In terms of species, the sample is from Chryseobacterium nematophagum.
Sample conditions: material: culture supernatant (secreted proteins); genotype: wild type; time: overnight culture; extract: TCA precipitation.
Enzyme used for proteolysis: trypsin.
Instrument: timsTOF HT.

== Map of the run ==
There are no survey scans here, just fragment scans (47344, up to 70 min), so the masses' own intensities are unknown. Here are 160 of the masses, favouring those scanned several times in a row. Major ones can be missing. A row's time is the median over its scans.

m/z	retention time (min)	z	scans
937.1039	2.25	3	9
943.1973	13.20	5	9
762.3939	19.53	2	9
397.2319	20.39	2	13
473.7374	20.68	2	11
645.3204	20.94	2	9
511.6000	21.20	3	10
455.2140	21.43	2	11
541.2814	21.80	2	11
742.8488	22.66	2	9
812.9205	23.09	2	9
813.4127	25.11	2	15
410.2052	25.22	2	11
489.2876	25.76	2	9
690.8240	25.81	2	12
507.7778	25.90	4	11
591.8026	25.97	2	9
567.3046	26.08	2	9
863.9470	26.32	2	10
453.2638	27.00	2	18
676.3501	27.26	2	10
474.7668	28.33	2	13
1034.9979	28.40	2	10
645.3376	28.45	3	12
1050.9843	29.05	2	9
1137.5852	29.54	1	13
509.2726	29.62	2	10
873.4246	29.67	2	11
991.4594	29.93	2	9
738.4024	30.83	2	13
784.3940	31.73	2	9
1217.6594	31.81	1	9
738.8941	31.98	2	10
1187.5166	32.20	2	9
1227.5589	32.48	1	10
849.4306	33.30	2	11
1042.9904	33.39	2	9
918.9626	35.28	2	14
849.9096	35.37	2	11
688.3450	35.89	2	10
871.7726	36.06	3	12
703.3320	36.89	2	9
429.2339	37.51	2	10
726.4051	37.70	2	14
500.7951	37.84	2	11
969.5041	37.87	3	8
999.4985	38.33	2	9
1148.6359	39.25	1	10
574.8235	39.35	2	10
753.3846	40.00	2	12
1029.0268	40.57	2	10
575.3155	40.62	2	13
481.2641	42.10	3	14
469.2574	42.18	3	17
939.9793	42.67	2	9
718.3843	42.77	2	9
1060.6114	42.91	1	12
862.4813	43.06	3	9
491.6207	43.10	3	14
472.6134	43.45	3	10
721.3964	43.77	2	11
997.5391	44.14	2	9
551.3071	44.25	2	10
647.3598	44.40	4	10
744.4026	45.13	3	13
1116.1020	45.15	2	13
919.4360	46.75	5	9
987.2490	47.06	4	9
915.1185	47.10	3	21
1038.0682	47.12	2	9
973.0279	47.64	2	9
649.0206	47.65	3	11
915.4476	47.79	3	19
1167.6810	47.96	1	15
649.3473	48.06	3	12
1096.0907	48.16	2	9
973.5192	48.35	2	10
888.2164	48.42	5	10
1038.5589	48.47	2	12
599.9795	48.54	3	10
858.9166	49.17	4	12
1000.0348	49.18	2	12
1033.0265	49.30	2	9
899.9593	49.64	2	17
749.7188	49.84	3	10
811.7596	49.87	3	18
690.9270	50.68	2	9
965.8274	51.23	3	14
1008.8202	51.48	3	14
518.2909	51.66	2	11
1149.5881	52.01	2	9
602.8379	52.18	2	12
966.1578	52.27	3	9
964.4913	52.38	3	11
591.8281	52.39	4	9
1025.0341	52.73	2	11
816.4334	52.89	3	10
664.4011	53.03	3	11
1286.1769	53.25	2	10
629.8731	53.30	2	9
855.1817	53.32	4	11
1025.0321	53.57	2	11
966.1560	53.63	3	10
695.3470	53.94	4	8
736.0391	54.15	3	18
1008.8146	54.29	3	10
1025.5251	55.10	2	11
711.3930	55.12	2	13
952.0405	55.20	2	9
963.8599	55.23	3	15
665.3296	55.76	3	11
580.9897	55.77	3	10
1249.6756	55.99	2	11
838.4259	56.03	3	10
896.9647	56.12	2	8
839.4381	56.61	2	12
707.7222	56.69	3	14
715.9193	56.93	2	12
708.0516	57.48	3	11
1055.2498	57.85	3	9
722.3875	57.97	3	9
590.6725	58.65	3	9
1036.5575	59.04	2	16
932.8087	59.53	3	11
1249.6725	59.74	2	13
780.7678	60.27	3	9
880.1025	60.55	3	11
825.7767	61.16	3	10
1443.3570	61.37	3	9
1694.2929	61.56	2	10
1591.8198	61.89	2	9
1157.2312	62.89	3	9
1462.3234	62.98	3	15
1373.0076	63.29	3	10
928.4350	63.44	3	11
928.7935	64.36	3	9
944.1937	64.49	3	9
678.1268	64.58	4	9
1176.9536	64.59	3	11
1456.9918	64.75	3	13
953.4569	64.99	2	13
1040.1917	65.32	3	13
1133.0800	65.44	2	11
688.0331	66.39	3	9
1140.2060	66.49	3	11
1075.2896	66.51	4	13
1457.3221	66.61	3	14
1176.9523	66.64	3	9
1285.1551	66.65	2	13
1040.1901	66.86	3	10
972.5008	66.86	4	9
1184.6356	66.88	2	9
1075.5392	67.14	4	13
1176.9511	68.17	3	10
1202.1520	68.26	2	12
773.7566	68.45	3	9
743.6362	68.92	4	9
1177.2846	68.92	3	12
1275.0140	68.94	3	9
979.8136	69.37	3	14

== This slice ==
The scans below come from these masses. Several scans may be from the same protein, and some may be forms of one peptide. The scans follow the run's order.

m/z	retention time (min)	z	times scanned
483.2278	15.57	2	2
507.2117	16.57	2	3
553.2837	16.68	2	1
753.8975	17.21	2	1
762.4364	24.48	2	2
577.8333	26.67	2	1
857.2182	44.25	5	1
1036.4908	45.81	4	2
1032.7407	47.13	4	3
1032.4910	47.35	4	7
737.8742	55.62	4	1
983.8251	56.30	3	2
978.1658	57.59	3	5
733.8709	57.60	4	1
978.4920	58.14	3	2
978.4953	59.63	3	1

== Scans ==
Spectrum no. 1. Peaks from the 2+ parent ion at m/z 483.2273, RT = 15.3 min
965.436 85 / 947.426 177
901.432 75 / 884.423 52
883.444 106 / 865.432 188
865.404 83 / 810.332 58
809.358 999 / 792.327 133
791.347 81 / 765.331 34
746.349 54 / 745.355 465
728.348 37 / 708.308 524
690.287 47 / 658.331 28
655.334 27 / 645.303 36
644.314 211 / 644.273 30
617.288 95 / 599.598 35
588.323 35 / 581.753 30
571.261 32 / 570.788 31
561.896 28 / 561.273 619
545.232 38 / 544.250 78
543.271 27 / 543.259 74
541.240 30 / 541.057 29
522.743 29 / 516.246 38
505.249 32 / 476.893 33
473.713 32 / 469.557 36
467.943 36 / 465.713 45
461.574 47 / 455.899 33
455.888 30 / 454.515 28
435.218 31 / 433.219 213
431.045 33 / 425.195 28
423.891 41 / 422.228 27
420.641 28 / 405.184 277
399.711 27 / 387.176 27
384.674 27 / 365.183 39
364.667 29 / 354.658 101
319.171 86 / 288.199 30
Hits:
#1 GVTM(ox)QNSGR	very strong
Source protein: Uncharacterized protein (D1632_12555, A0A3M7L8V1)
Peaks accounted for: 319.171 y3; 433.219 y4; 561.273 y5; 708.308 y6; 354.658 y6 2+; 809.358 y7; 405.184 b4; 791.347 b8; 543.259 y5-H2O; 544.250 y5-NH3; 644.314 y6-CH4SO; 690.287 y6-H2O; 745.355 y7-CH4SO; 792.327 y7-NH3; 387.176 b4-H2O

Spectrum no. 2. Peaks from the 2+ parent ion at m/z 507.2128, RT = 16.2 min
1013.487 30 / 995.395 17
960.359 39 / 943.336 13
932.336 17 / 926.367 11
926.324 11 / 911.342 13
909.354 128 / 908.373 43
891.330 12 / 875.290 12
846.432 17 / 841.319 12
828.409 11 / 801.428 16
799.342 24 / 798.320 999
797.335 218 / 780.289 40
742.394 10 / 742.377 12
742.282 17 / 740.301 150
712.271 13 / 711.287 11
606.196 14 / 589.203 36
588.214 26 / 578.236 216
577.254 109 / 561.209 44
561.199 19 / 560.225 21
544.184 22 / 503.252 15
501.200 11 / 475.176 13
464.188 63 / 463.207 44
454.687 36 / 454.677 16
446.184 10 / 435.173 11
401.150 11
Hits:
#1 SQGYN(deam)C(cam)QR	moderate
#2 SQGYNC(cam)Q(deam)R	very weak
The site of the modification is ambiguous.
Source protein: Uncharacterized protein (D1632_12555, A0A3M7L8V1)
Fragments explained for the first candidate: 463.207 y3; 578.236 y4; 798.320 y6; 926.367 y7; 446.184 y3-NH3; 560.225 y4-H2O; 561.209 y4-NH3; 909.354 y7-NH3

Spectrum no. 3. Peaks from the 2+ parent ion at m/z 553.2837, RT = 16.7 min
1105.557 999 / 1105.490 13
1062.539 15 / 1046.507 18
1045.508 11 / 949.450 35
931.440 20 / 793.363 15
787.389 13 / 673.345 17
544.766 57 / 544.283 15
Hits:
#1 RGVTMQNSGR	strong
Source protein: Uncharacterized protein (D1632_12555, A0A3M7L8V1)
Peaks accounted for: 793.363 y7; 949.450 y9; 673.345 b6; 787.389 b7; 931.440 b9; 544.766 precursor-NH3 2+; 1105.557 precursor

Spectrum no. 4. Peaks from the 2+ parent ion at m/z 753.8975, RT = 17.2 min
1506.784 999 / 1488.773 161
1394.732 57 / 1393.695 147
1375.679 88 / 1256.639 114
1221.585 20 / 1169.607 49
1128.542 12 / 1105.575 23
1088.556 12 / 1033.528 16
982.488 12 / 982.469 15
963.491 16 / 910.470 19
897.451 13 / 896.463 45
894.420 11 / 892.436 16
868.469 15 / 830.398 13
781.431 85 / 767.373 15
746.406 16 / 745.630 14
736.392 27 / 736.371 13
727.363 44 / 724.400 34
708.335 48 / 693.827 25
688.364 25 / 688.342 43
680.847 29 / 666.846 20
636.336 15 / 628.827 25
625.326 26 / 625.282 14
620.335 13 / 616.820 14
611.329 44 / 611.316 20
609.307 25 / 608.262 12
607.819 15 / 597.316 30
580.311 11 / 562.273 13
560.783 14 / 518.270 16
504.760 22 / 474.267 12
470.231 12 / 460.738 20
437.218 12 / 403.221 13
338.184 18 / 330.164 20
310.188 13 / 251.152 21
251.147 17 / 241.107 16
Hits:
#1 LHSMKEGIHAQQK	very strong
Source protein: Alpha-S1-casein (CSN1S1, P02662, Bos taurus), a common contaminant
Peaks accounted for: 474.267 y4; 611.329 y5; 724.400 y6; 781.431 y7; 910.470 y8; 1169.607 y10; 1256.639 y11; 628.827 y11 2+; 1393.695 y12; 251.152 b2; 338.184 b3; 597.316 b5; 896.463 b8; 1033.528 b9; 616.820 b11 2+; 680.847 b12 2+; 1375.679 y12-H2O; 688.342 y12-H2O 2+; 607.819 b11-H2O 2+; 310.188 a3; 868.469 a8; 1506.784 precursor

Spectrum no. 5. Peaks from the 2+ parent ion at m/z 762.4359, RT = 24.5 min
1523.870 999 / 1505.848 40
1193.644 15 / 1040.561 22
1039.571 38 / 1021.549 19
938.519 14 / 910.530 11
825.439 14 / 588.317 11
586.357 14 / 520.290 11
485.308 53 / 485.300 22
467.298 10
Hits:
#1 VNRVNNQLTPGIAK	strong
Source protein: T9SS C-terminal target domain-containing protein (D1632_04240, A0A3M7LG79)
Peaks accounted for: 485.308 y5; 586.357 y6; 825.439 b7; 938.519 b8; 1039.571 b9; 520.290 b9 2+; 1193.644 b11; 1021.549 b9-H2O; 588.317 b11-H2O 2+; 910.530 a8; 1523.870 precursor

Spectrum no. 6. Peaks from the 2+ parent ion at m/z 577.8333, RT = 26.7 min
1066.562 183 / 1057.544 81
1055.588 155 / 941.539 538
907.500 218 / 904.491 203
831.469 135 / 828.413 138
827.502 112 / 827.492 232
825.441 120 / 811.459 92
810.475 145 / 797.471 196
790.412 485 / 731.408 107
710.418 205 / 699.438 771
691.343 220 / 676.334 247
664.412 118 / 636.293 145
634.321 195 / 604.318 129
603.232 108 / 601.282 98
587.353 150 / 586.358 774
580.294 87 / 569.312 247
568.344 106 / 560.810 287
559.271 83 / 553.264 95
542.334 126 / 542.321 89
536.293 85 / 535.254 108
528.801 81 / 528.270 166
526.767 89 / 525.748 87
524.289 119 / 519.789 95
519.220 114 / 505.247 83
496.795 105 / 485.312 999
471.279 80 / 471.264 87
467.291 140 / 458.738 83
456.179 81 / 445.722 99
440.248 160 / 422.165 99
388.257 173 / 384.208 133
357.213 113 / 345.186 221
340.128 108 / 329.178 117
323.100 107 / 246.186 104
Against scan 5, this peptide measures about 369.21 Da lighter. Recurring here: scan 5's y5 and y6. Shifted by that mass: scan 5's b8 to 569.312 (b5 here).
Hits:
#1 VNNQLTPGIAK	very strong
Source protein: T9SS C-terminal target domain-containing protein (D1632_04240, A0A3M7LG79)
Peaks accounted for: 388.257 y4; 485.312 y5; 586.358 y6; 699.438 y7; 827.502 y8; 941.539 y9; 471.279 y9 2+; 1055.588 y10; 569.312 b5; 568.344 y6-H2O; 810.475 y8-NH3; 519.789 y10-NH3 2+

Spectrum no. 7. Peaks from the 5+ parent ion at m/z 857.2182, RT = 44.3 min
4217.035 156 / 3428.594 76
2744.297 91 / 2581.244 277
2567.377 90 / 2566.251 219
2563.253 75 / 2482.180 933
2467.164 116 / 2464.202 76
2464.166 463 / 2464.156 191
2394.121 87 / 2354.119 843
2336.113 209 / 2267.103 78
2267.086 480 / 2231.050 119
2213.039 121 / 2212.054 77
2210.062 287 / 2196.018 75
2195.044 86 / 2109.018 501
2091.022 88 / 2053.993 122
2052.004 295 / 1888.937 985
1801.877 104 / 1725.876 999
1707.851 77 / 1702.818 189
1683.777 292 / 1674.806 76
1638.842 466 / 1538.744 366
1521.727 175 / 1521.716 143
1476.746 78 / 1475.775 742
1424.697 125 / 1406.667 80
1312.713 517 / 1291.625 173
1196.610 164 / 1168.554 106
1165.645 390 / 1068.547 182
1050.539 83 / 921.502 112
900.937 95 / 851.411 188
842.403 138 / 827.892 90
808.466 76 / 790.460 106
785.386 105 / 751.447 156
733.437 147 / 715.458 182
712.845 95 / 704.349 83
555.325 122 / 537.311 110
Hits:
#1 EGVIRPVGMEQNNNYVQSGTGYYSYYFPTHDIGITRR	very strong
Source protein: Uncharacterized protein (D1632_12555, A0A3M7L8V1)
Peaks accounted for: 715.458 y6; 1165.645 y10; 1312.713 y11; 1475.775 y12; 1638.842 y13; 1725.876 y14; 1888.937 y15; 2052.004 y16; 2109.018 y17; 2210.062 y18; 2267.086 y19; 2354.119 y20; 785.386 y20 3+; 2482.180 y21; 2581.244 y22; 2744.297 y23; 555.325 b5; 751.447 b7; 808.466 b8; 1068.547 b10; 1196.610 b11; 1424.697 b13; 712.845 b13 2+; 1538.744 b14; 851.411 b15 2+; 900.937 b16 2+; 2231.050 b21; 2394.121 b22; 1707.851 y14-H2O; 2091.022 y17-H2O; 2336.113 y20-H2O; 1168.554 y20-H2O 2+; 2464.166 y21-H2O; 2563.253 y22-H2O; 537.311 b5-H2O; 733.437 b7-H2O; 790.460 b8-H2O; 921.502 b9-H2O; 1050.539 b10-H2O; 1521.716 b14-NH3; 1683.777 b15-H2O; 842.403 b15-H2O 2+; 2213.039 b21-H2O

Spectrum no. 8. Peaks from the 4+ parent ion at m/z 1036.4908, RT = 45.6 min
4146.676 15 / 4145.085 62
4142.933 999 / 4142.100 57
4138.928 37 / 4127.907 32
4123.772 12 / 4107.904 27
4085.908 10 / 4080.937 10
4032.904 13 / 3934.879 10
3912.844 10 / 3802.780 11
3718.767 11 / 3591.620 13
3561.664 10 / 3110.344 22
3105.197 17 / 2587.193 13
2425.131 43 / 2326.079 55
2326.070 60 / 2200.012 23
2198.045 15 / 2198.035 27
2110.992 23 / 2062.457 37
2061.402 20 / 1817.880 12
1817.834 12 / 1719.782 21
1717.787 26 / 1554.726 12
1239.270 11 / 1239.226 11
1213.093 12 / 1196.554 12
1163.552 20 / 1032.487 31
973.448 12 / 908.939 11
Hits:
#1 EGVIRPVGM(ox)EQNNNYVQSGTGYYSYYFPTHDIGITR selected as M+1	weak
Source protein: Uncharacterized protein (D1632_12555, A0A3M7L8V1), if the peptide is right
Peaks accounted for: 2110.992 y18; 2198.035 y19; 2326.079 y20; 1163.552 y20 2+; 2425.131 y21; 1213.093 y21 2+; 1196.554 y31 3+; 1554.726 b14; 1717.787 b15; 908.939 b16 2+; 3802.780 b34-CH4SO

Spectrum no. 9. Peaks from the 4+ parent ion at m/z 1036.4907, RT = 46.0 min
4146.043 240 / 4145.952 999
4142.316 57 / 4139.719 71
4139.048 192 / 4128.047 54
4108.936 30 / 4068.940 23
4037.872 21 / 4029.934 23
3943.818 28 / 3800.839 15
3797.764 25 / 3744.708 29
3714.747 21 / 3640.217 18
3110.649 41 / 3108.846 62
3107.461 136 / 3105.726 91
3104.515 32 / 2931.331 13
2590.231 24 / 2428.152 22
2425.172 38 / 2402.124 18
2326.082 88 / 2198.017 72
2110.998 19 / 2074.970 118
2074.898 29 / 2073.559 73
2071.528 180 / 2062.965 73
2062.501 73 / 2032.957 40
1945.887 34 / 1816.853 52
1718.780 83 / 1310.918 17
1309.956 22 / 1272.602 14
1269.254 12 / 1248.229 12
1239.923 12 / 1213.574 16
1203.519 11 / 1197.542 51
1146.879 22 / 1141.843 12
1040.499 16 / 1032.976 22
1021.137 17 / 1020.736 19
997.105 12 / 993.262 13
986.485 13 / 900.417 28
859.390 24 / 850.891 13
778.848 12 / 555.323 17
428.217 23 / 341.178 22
Hits:
#1 EGVIRPVGM(ox)EQ(deam)NNNYVQSGTGYYSYYFPTHDIGITR	very weak
#2 EGVIRPVGM(ox)EQNNNYVQSGTGYYSYYFPTHDIGITR selected as M+1	very weak
#3 EGVIRPVGM(ox)EQNNNYVQ(deam)SGTGYYSYYFPTHDIGITR	very weak
#4 EGVIRPVGM(ox)EQNN(deam)NYVQSGTGYYSYYFPTHDIGITR	very weak
Source protein: Uncharacterized protein (D1632_12555, A0A3M7L8V1), if the peptide is right
Fragments explained for the first candidate: 2110.998 y18; 2198.017 y19; 2326.082 y20; 2425.172 y21; 3744.708 y32; 555.323 b5; 1213.574 b11; 1718.780 b15; 1945.887 b17; 2032.957 b18; 850.891 b15-H2O 2+; 900.417 b16-H2O 2+; 1197.542 b22-NH3 2+

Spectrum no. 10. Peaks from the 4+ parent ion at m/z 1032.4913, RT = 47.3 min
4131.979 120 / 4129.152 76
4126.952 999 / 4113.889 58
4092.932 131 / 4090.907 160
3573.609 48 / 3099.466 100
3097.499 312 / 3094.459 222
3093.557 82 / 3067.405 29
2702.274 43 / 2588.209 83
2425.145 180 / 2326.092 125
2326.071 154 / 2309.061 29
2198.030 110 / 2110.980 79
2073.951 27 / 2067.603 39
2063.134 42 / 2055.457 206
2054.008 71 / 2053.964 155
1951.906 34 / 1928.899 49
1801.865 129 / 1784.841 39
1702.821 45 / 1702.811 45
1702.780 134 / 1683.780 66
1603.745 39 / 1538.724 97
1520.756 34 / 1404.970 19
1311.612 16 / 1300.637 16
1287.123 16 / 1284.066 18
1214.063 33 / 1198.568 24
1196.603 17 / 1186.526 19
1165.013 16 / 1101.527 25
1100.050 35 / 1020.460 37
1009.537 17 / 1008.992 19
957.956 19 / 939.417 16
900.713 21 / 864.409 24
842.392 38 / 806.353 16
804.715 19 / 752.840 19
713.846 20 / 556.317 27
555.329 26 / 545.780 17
Hits:
#1 EGVIRPVGMEQNNNYVQSGTGYYSYYFPTHDIGITR selected as M+1	weak
#2 EGVIRPVGMEQN(deam)NNYVQSGTGYYSYYFPTHDIGITR	very weak
#3 EGVIRPVGMEQNN(deam)NYVQSGTGYYSYYFPTHDIGITR	very weak
#4 EGVIRPVGMEQNNNYVQ(deam)SGTGYYSYYFPTHDIGITR	very weak
Source protein: Uncharacterized protein (D1632_12555, A0A3M7L8V1), if the peptide is right
Fragments explained for the first candidate: 1009.537 y9; 2053.964 y17; 2110.980 y18; 2198.030 y19; 2326.071 y20; 2425.145 y21; 2588.209 y22; 2702.274 y23; 555.329 b5; 1196.603 b11; 1538.724 b14; 1928.899 b17; 2309.061 y20-NH3; 1520.756 b14-H2O; 1683.780 b15-H2O; 842.392 b15-H2O 2+

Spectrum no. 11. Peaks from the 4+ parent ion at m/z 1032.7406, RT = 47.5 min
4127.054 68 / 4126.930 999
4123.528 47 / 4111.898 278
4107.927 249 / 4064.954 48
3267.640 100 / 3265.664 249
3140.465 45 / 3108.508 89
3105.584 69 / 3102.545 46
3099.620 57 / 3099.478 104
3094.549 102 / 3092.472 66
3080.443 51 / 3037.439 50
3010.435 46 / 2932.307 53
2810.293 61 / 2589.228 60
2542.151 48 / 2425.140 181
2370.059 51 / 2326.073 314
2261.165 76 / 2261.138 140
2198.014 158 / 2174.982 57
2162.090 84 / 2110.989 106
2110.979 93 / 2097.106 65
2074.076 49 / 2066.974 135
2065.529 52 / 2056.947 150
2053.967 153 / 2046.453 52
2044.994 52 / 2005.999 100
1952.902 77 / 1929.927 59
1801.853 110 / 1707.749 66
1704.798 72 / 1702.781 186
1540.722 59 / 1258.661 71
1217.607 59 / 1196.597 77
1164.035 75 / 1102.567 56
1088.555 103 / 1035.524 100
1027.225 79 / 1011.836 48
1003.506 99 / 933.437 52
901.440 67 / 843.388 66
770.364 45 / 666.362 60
Hits:
#1 EGVIRPVGMEQN(deam)NNYVQSGTGYYSYYFPTHDIGITR selected as M+1	weak
Source protein: Uncharacterized protein (D1632_12555, A0A3M7L8V1), if the peptide is right
Peaks accounted for: 1952.902 y16; 2053.967 y17; 2110.989 y18; 2198.014 y19; 2326.073 y20; 2425.140 y21; 1196.597 b11; 770.364 b14 2+; 1702.781 b15; 1801.853 b16; 901.440 b16 2+; 1929.927 b17; 2174.982 b20; 843.388 b15-NH3 2+; 2056.947 b19-NH3; 4126.930 precursor

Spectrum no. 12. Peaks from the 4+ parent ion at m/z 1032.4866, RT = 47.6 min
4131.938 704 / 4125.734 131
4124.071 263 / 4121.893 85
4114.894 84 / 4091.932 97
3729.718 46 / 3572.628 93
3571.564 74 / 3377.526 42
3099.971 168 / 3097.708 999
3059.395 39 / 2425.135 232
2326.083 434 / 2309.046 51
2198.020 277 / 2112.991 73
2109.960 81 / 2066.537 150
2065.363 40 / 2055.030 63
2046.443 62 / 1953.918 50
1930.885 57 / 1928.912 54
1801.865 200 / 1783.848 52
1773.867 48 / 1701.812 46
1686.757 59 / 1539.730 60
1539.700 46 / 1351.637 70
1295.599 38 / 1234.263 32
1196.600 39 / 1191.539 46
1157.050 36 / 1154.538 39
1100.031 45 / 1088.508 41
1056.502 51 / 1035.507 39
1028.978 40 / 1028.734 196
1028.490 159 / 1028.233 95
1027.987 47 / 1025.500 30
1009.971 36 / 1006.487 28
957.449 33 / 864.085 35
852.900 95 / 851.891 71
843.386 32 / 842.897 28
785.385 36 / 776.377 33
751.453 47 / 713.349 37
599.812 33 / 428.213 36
Hits:
#1 EGVIRPVGMEQNN(deam)NYVQSGTGYYSYYFPTHDIGITR	weak
#2 EGVIRPVGMEQN(deam)NNYVQSGTGYYSYYFPTHDIGITR	very weak
#3 EGVIRPVGMEQ(deam)NNNYVQSGTGYYSYYFPTHDIGITR	very weak
The site of the modification is ambiguous.
Source protein: Uncharacterized protein (D1632_12555, A0A3M7L8V1)
Fragments explained for the first candidate: 785.385 y13 2+; 2198.020 y19; 2326.083 y20; 2425.135 y21; 1351.637 y23 2+; 3059.395 y26; 3572.628 y31; 1191.539 y31 3+; 751.453 b7; 1196.600 b11; 713.349 b13 2+; 1539.730 b14; 851.891 b15 2+; 1801.865 b16; 776.377 y13-H2O 2+; 2309.046 y20-NH3; 1154.538 y20-H2O 2+; 842.897 b15-H2O 2+; 843.386 b15-NH3 2+; 1783.848 b16-H2O; 1028.490 b19-H2O 2+; 1028.978 b19-NH3 2+; 1773.867 a16; 1027.987 precursor-H2O 4+; 1028.233 precursor-NH3 4+

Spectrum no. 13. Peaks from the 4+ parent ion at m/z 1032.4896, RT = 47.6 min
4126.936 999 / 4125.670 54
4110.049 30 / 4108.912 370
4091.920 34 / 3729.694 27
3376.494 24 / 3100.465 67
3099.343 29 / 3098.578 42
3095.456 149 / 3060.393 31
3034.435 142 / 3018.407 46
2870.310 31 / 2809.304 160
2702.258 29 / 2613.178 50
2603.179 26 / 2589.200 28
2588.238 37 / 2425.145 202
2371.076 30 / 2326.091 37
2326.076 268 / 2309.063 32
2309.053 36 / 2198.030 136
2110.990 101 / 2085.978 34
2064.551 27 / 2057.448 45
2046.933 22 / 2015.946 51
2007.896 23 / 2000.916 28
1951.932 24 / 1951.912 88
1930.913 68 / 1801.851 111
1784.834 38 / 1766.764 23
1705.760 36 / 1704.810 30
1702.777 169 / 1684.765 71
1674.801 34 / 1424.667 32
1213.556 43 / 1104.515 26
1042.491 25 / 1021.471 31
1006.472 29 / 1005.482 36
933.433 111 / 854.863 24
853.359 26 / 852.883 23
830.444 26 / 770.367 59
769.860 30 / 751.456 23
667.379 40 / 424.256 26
Hits:
#1 EGVIRPVGMEQ(deam)NNNYVQSGTGYYSYYFPTHDIGITR	very weak
#2 EGVIRPVGMEQN(deam)NNYVQSGTGYYSYYFPTHDIGITR	very weak
#3 EGVIRPVGMEQNN(deam)NYVQSGTGYYSYYFPTHDIGITR	very weak
#4 EGVIRPVGMEQNNN(deam)YVQSGTGYYSYYFPTHDIGITR	very weak
The site of the modification is ambiguous.
Source protein: Uncharacterized protein (D1632_12555, A0A3M7L8V1), if the peptide is right
Fragments explained for the first candidate: 2110.990 y18; 2198.030 y19; 2326.076 y20; 2425.145 y21; 2588.238 y22; 2702.258 y23; 3376.494 y29; 751.456 b7; 770.367 b14 2+; 1702.777 b15; 1801.851 b16; 2309.053 y20-NH3; 1684.765 b15-H2O; 1784.834 b16-NH3; 1674.801 a15; 4126.936 precursor

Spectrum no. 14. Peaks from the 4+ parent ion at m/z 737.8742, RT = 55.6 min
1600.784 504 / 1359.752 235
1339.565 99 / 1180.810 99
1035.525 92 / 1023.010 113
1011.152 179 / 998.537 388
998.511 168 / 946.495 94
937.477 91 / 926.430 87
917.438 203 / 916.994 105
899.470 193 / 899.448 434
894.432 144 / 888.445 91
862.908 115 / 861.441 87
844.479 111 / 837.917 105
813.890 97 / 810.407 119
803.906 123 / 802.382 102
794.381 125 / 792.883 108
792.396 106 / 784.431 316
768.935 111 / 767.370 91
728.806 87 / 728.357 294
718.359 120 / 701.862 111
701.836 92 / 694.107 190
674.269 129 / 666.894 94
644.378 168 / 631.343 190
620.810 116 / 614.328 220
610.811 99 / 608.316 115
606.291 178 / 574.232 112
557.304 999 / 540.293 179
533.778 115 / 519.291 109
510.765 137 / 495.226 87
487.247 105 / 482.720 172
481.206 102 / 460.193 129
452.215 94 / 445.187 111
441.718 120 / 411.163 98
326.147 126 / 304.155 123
Hits:
#1 AYM(ox)YQIRPTISNFYSVVDNLPVGER	weak
Source protein: Uncharacterized protein (D1632_12555, A0A3M7L8V1), if the peptide is right
Peaks accounted for: 557.304 y5; 784.431 y7; 899.448 y8; 998.537 y9; 926.430 b15 2+; 441.718 y8-NH3 2+; 540.293 y10-H2O 2+; 946.495 y17-H2O 2+; 481.206 b4-CH4SO; 792.396 b13-H2O 2+; 792.883 b13-NH3 2+; 917.438 b15-H2O 2+

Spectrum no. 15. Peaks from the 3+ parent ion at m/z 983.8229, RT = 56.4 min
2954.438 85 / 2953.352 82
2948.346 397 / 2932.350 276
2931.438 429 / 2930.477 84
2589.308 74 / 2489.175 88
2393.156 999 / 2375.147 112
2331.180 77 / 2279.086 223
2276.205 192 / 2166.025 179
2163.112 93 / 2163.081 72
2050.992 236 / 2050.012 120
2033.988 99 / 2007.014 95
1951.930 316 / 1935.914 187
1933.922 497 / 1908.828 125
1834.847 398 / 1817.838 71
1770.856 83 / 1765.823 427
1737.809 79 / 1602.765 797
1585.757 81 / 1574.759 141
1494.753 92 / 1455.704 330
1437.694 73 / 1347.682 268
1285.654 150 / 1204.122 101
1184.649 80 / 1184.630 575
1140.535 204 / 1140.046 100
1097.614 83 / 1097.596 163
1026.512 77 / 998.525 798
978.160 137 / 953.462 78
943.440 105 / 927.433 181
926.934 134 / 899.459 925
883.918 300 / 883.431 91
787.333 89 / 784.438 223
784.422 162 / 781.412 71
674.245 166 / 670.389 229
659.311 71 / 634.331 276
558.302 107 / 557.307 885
Hits:
#1 AYM(ox)YQ(deam)IRPTISNFYSVVDNLPVGER	strong
Source protein: Uncharacterized protein (D1632_12555, A0A3M7L8V1)
Peaks accounted for: 557.307 y5; 670.389 y6; 784.438 y7; 899.459 y8; 998.525 y9; 1097.596 y10; 1184.630 y11; 1347.682 y12; 1494.753 y13; 2007.014 y18; 2163.112 y19; 2276.205 y20; 674.245 b5; 787.333 b6; 943.440 b7; 1455.704 b12; 1602.765 b13; 1765.823 b14; 883.431 b14 2+; 926.934 b15 2+; 1951.930 b16; 2050.992 b17; 2166.025 b18; 1140.535 b19 2+; 2393.156 b20; 2589.308 b22; 1437.694 b12-H2O; 1585.757 b13-NH3; 1834.847 b15-H2O; 1933.922 b16-H2O; 2033.988 b17-NH3; 2375.147 b20-H2O; 978.160 precursor-NH3 3+; 927.433 b15 2+ iso1

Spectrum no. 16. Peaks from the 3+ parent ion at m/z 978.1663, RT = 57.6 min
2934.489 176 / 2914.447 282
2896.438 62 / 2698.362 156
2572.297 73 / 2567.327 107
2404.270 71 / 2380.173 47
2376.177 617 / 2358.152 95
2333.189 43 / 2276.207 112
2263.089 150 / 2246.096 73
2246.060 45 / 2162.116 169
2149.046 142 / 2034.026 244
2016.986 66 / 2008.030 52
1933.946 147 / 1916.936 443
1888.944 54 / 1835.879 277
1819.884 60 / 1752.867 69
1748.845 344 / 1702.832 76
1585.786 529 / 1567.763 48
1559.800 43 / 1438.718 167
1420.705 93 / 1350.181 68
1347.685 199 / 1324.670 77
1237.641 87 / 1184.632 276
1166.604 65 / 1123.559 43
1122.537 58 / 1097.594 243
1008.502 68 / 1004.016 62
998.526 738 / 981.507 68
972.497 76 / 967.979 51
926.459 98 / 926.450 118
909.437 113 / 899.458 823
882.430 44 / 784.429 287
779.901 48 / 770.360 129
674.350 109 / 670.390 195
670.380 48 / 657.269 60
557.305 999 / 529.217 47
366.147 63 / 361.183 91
Against scan 15, the neutral mass is about 16.97 Da lighter. Shared peaks include scan 15's y6, y7, y8, y9, y10, y11, y12 and y20. Moved by the same mass: that scan's b5 to 657.269, b6 to 770.360, b7 to 926.459, b12 to 1438.718, b13 to 1585.786.
Hits:
#1 AYMYQIRPTISNFYSVVDNLPVGER	very strong
Source protein: Uncharacterized protein (D1632_12555, A0A3M7L8V1)
Peaks accounted for: 361.183 y3; 557.305 y5; 670.390 y6; 784.429 y7; 899.458 y8; 998.526 y9; 1097.594 y10; 1184.632 y11; 1347.685 y12; 674.350 y12 2+; 1004.016 y18 2+; 2276.207 y20; 2404.270 y21; 2567.327 y22; 2698.362 y23; 366.147 b3; 529.217 b4; 657.269 b5; 770.360 b6; 926.459 b7; 1237.641 b10; 1324.670 b11; 1438.718 b12; 1585.786 b13; 1748.845 b14; 1835.879 b15; 967.979 b16 2+; 2034.026 b17; 2149.046 b18; 2263.089 b19; 2376.177 b20; 2572.297 b22; 882.430 y8-NH3; 981.507 y9-NH3; 909.437 b7-NH3; 1420.705 b12-H2O; 1567.763 b13-H2O; 1916.936 b16-H2O; 2016.986 b17-NH3; 1008.502 b17-H2O 2+; 2246.060 b19-NH3; 2358.152 b20-H2O; 972.497 precursor-NH3 3+

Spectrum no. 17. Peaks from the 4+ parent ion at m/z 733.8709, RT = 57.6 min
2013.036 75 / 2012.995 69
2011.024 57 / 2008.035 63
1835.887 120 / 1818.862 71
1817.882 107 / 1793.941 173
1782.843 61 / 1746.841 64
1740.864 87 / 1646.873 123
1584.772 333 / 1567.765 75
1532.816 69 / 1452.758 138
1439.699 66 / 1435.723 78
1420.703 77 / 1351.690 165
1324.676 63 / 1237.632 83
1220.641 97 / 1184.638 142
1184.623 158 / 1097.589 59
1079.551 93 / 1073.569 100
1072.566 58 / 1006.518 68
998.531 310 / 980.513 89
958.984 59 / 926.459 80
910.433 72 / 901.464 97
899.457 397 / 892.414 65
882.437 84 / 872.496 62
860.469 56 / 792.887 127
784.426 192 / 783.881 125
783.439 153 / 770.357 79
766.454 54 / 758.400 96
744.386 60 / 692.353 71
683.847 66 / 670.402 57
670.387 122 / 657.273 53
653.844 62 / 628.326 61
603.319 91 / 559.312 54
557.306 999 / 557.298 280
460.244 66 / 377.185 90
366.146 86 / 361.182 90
The same neutral mass as scan 16, at another charge and at about the same time. Shared peaks include scan 16's y3, y5, y6, y7, y8, y9, y10 and y11.
Hits:
#1 AYMYQIRPTISNFYSVVDNLPVGER	very strong
Source protein: Uncharacterized protein (D1632_12555, A0A3M7L8V1)
Peaks accounted for: 361.182 y3; 460.244 y4; 557.306 y5; 670.387 y6; 784.426 y7; 899.457 y8; 998.531 y9; 1097.589 y10; 1184.623 y11; 366.146 b3; 657.273 b5; 770.357 b6; 926.459 b7; 1237.632 b10; 1324.676 b11; 1835.887 b15; 882.437 y8-NH3; 980.513 y9-H2O; 1073.569 y19-NH3 2+; 653.844 b11-H2O 2+; 1420.703 b12-H2O; 1567.765 b13-H2O; 1817.882 b15-H2O; 1818.862 b15-NH3; 958.984 b16-H2O 2+

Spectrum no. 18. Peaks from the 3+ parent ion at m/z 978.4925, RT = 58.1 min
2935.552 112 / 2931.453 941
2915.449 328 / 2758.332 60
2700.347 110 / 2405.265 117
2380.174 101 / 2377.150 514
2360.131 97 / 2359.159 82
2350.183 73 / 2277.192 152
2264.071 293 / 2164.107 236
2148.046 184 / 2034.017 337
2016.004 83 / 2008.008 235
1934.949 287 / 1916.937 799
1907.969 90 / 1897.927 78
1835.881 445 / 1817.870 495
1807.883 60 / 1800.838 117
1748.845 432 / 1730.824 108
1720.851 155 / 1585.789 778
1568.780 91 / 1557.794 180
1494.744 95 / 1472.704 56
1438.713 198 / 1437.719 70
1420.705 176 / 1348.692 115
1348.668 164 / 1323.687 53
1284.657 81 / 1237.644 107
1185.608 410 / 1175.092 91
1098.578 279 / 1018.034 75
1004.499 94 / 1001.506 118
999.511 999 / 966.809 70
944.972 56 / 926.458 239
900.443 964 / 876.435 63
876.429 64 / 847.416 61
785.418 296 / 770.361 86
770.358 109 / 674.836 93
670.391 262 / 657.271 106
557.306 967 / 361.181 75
Compared with scan 16, this peptide measures about 0.98 Da heavier. The peaks in common include scan 16's b12, b13, b14, b15, b17, y3, y5 and y6. Shifted by that mass: that scan's b19 to 2264.071, b20 to 2377.150, y7 to 785.418, y8 to 900.443, y9 to 999.511.
Hits:
#1 AYMYQIRPTISNFYSVVDN(deam)LPVGER	very strong
Source protein: Uncharacterized protein (D1632_12555, A0A3M7L8V1)
Peaks accounted for: 361.181 y3; 557.306 y5; 670.391 y6; 785.418 y7; 900.443 y8; 999.511 y9; 1098.578 y10; 1185.608 y11; 1348.668 y12; 674.836 y12 2+; 2008.008 y18; 1004.499 y18 2+; 2164.107 y19; 2277.192 y20; 2405.265 y21; 1284.657 y22 2+; 657.271 b5; 770.358 b6; 926.458 b7; 1237.644 b10; 1438.713 b12; 1585.789 b13; 1748.845 b14; 1835.881 b15; 1934.949 b16; 2034.017 b17; 2264.071 b19; 2377.150 b20; 1420.705 b12-H2O; 1730.824 b14-H2O; 1817.870 b15-H2O; 1916.937 b16-H2O; 2016.004 b17-H2O; 2359.159 b20-H2O; 2360.131 b20-NH3; 1557.794 a13; 1720.851 a14; 1807.883 a15

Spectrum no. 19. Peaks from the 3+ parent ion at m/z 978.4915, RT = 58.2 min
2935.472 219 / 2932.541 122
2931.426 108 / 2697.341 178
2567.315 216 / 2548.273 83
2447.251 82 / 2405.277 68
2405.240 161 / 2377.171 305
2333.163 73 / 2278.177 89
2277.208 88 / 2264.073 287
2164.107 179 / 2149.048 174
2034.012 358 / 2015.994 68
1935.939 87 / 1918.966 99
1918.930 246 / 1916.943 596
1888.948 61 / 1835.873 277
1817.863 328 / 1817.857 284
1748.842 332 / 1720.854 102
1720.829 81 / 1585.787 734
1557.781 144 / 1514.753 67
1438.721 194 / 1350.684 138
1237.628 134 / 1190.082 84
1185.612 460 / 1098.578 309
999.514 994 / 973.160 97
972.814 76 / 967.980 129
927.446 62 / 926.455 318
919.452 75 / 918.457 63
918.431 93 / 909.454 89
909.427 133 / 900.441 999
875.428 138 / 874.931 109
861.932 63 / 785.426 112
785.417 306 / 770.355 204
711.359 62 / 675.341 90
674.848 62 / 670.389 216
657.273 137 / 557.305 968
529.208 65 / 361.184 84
The same precursor as scan 18 and at about the same time. The peaks in common include that scan's y8, y9, y10, y11, y12 2+, y19, y20 and y21.
Hits:
#1 AYMYQIRPTISNFYSVVDN(deam)LPVGER	very strong
Source protein: Uncharacterized protein (D1632_12555, A0A3M7L8V1)
Peaks accounted for: 361.184 y3; 557.305 y5; 670.389 y6; 785.417 y7; 900.441 y8; 999.514 y9; 1098.578 y10; 1185.612 y11; 674.848 y12 2+; 2164.107 y19; 2277.208 y20; 2405.240 y21; 529.208 b4; 657.273 b5; 770.355 b6; 926.455 b7; 1237.628 b10; 1438.721 b12; 1585.787 b13; 1748.842 b14; 874.931 b14 2+; 1835.873 b15; 918.431 b15 2+; 967.980 b16 2+; 2034.012 b17; 2149.048 b18; 2264.073 b19; 2377.171 b20; 909.427 b7-NH3; 711.359 b12-NH3 2+; 1817.863 b15-H2O; 1916.943 b16-H2O; 2015.994 b17-H2O; 1557.781 a13; 1720.854 a14; 972.814 precursor-NH3 3+; 875.428 b14 2+ iso1

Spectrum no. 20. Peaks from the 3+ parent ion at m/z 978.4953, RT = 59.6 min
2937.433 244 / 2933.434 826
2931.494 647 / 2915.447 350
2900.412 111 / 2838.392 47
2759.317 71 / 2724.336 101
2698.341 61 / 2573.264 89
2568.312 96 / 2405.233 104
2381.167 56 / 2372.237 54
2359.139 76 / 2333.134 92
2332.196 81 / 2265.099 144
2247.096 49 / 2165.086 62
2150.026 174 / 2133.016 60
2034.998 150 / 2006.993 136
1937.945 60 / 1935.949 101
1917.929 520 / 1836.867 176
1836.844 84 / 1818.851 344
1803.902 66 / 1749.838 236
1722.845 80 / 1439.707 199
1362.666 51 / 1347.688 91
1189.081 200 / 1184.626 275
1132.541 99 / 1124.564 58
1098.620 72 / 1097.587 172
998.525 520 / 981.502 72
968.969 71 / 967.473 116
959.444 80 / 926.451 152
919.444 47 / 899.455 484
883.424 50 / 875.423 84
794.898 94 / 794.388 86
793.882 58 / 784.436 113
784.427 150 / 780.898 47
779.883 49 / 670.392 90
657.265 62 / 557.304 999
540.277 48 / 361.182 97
The same precursor as scan 18, but 2 min later. A modification may sit on another residue here, which would move the fragments between the two sites. The peaks in common include scan 18's b5, b7, y3, y5, y6 and y21.
Hits:
#1 AYMYQIRPTISN(deam)FYSVVDNLPVGER	strong
Source protein: Uncharacterized protein (D1632_12555, A0A3M7L8V1)
Peaks accounted for: 361.182 y3; 557.304 y5; 670.392 y6; 784.427 y7; 899.455 y8; 998.525 y9; 1097.587 y10; 1184.626 y11; 1347.688 y12; 2405.233 y21; 2568.312 y22; 657.265 b5; 926.451 b7; 1124.564 b9; 1439.707 b12; 793.882 b13 2+; 1749.838 b14; 875.423 b14 2+; 1836.867 b15; 1935.949 b16; 2034.998 b17; 2150.026 b18; 1132.541 b19 2+; 1189.081 b20 2+; 2573.264 b22; 2759.317 b24; 540.277 y5-NH3; 981.502 y9-NH3; 1818.851 b15-H2O; 1917.929 b16-H2O; 2133.016 b18-NH3; 2359.139 b20-H2O; 2006.993 a17; 2933.434 precursor; 794.388 b13 2+ iso1

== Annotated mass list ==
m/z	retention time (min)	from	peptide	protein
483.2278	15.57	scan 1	GVTM(ox)QNSGR	Uncharacterized protein (A0A3M7L8V1)
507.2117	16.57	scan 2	SQGYN(deam)C(cam)QR (site uncertain)	Uncharacterized protein (A0A3M7L8V1)
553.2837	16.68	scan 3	RGVTMQNSGR	Uncharacterized protein (A0A3M7L8V1)
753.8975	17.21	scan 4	LHSMKEGIHAQQK	CSN1S1 of Bos taurus, a contaminant
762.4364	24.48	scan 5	VNRVNNQLTPGIAK	T9SS C-terminal target domain-containing protein (A0A3M7LG79)
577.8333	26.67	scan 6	VNNQLTPGIAK	T9SS C-terminal target domain-containing protein (A0A3M7LG79)
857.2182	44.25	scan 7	EGVIRPVGMEQNNNYVQSGTGYYSYYFPTHDIGITRR	Uncharacterized protein (A0A3M7L8V1)
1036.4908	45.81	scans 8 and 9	EGVIRPVGM(ox)EQNNNYVQSGTGYYSYYFPTHDIGITR selected as M+1 (only a guess)	Uncharacterized protein (A0A3M7L8V1), if the peptide is right
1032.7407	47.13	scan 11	EGVIRPVGMEQN(deam)NNYVQSGTGYYSYYFPTHDIGITR selected as M+1 (uncertain)	Uncharacterized protein (A0A3M7L8V1), if the peptide is right
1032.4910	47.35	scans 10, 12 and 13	EGVIRPVGMEQNN(deam)NYVQSGTGYYSYYFPTHDIGITR (site uncertain)	Uncharacterized protein (A0A3M7L8V1)
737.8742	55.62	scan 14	AYM(ox)YQIRPTISNFYSVVDNLPVGER (uncertain)	Uncharacterized protein (A0A3M7L8V1), if the peptide is right
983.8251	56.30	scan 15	AYM(ox)YQ(deam)IRPTISNFYSVVDNLPVGER	Uncharacterized protein (A0A3M7L8V1)
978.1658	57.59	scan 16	AYMYQIRPTISNFYSVVDNLPVGER	Uncharacterized protein (A0A3M7L8V1)
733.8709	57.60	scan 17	AYMYQIRPTISNFYSVVDNLPVGER	Uncharacterized protein (A0A3M7L8V1)
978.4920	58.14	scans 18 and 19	AYMYQIRPTISNFYSVVDN(deam)LPVGER	Uncharacterized protein (A0A3M7L8V1)
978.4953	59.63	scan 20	AYMYQIRPTISN(deam)FYSVVDNLPVGER	Uncharacterized protein (A0A3M7L8V1)

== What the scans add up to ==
- Scans 1, 2, 3, 7, 12, 15, 16, 17, 18, 19 and 20: 6 peptides of Uncharacterized protein (D1632_12555, A0A3M7L8V1). These scans cover residues 156-165, 170-194 and 231-275 of its 278 residues. Scans 8, 9, 10, 11, 13 and 14 may belong here too.
- Scans 5 and 6: 2 peptides of T9SS C-terminal target domain-containing protein (D1632_04240, A0A3M7LG79). These scans cover residues 180-193 of its 319 residues.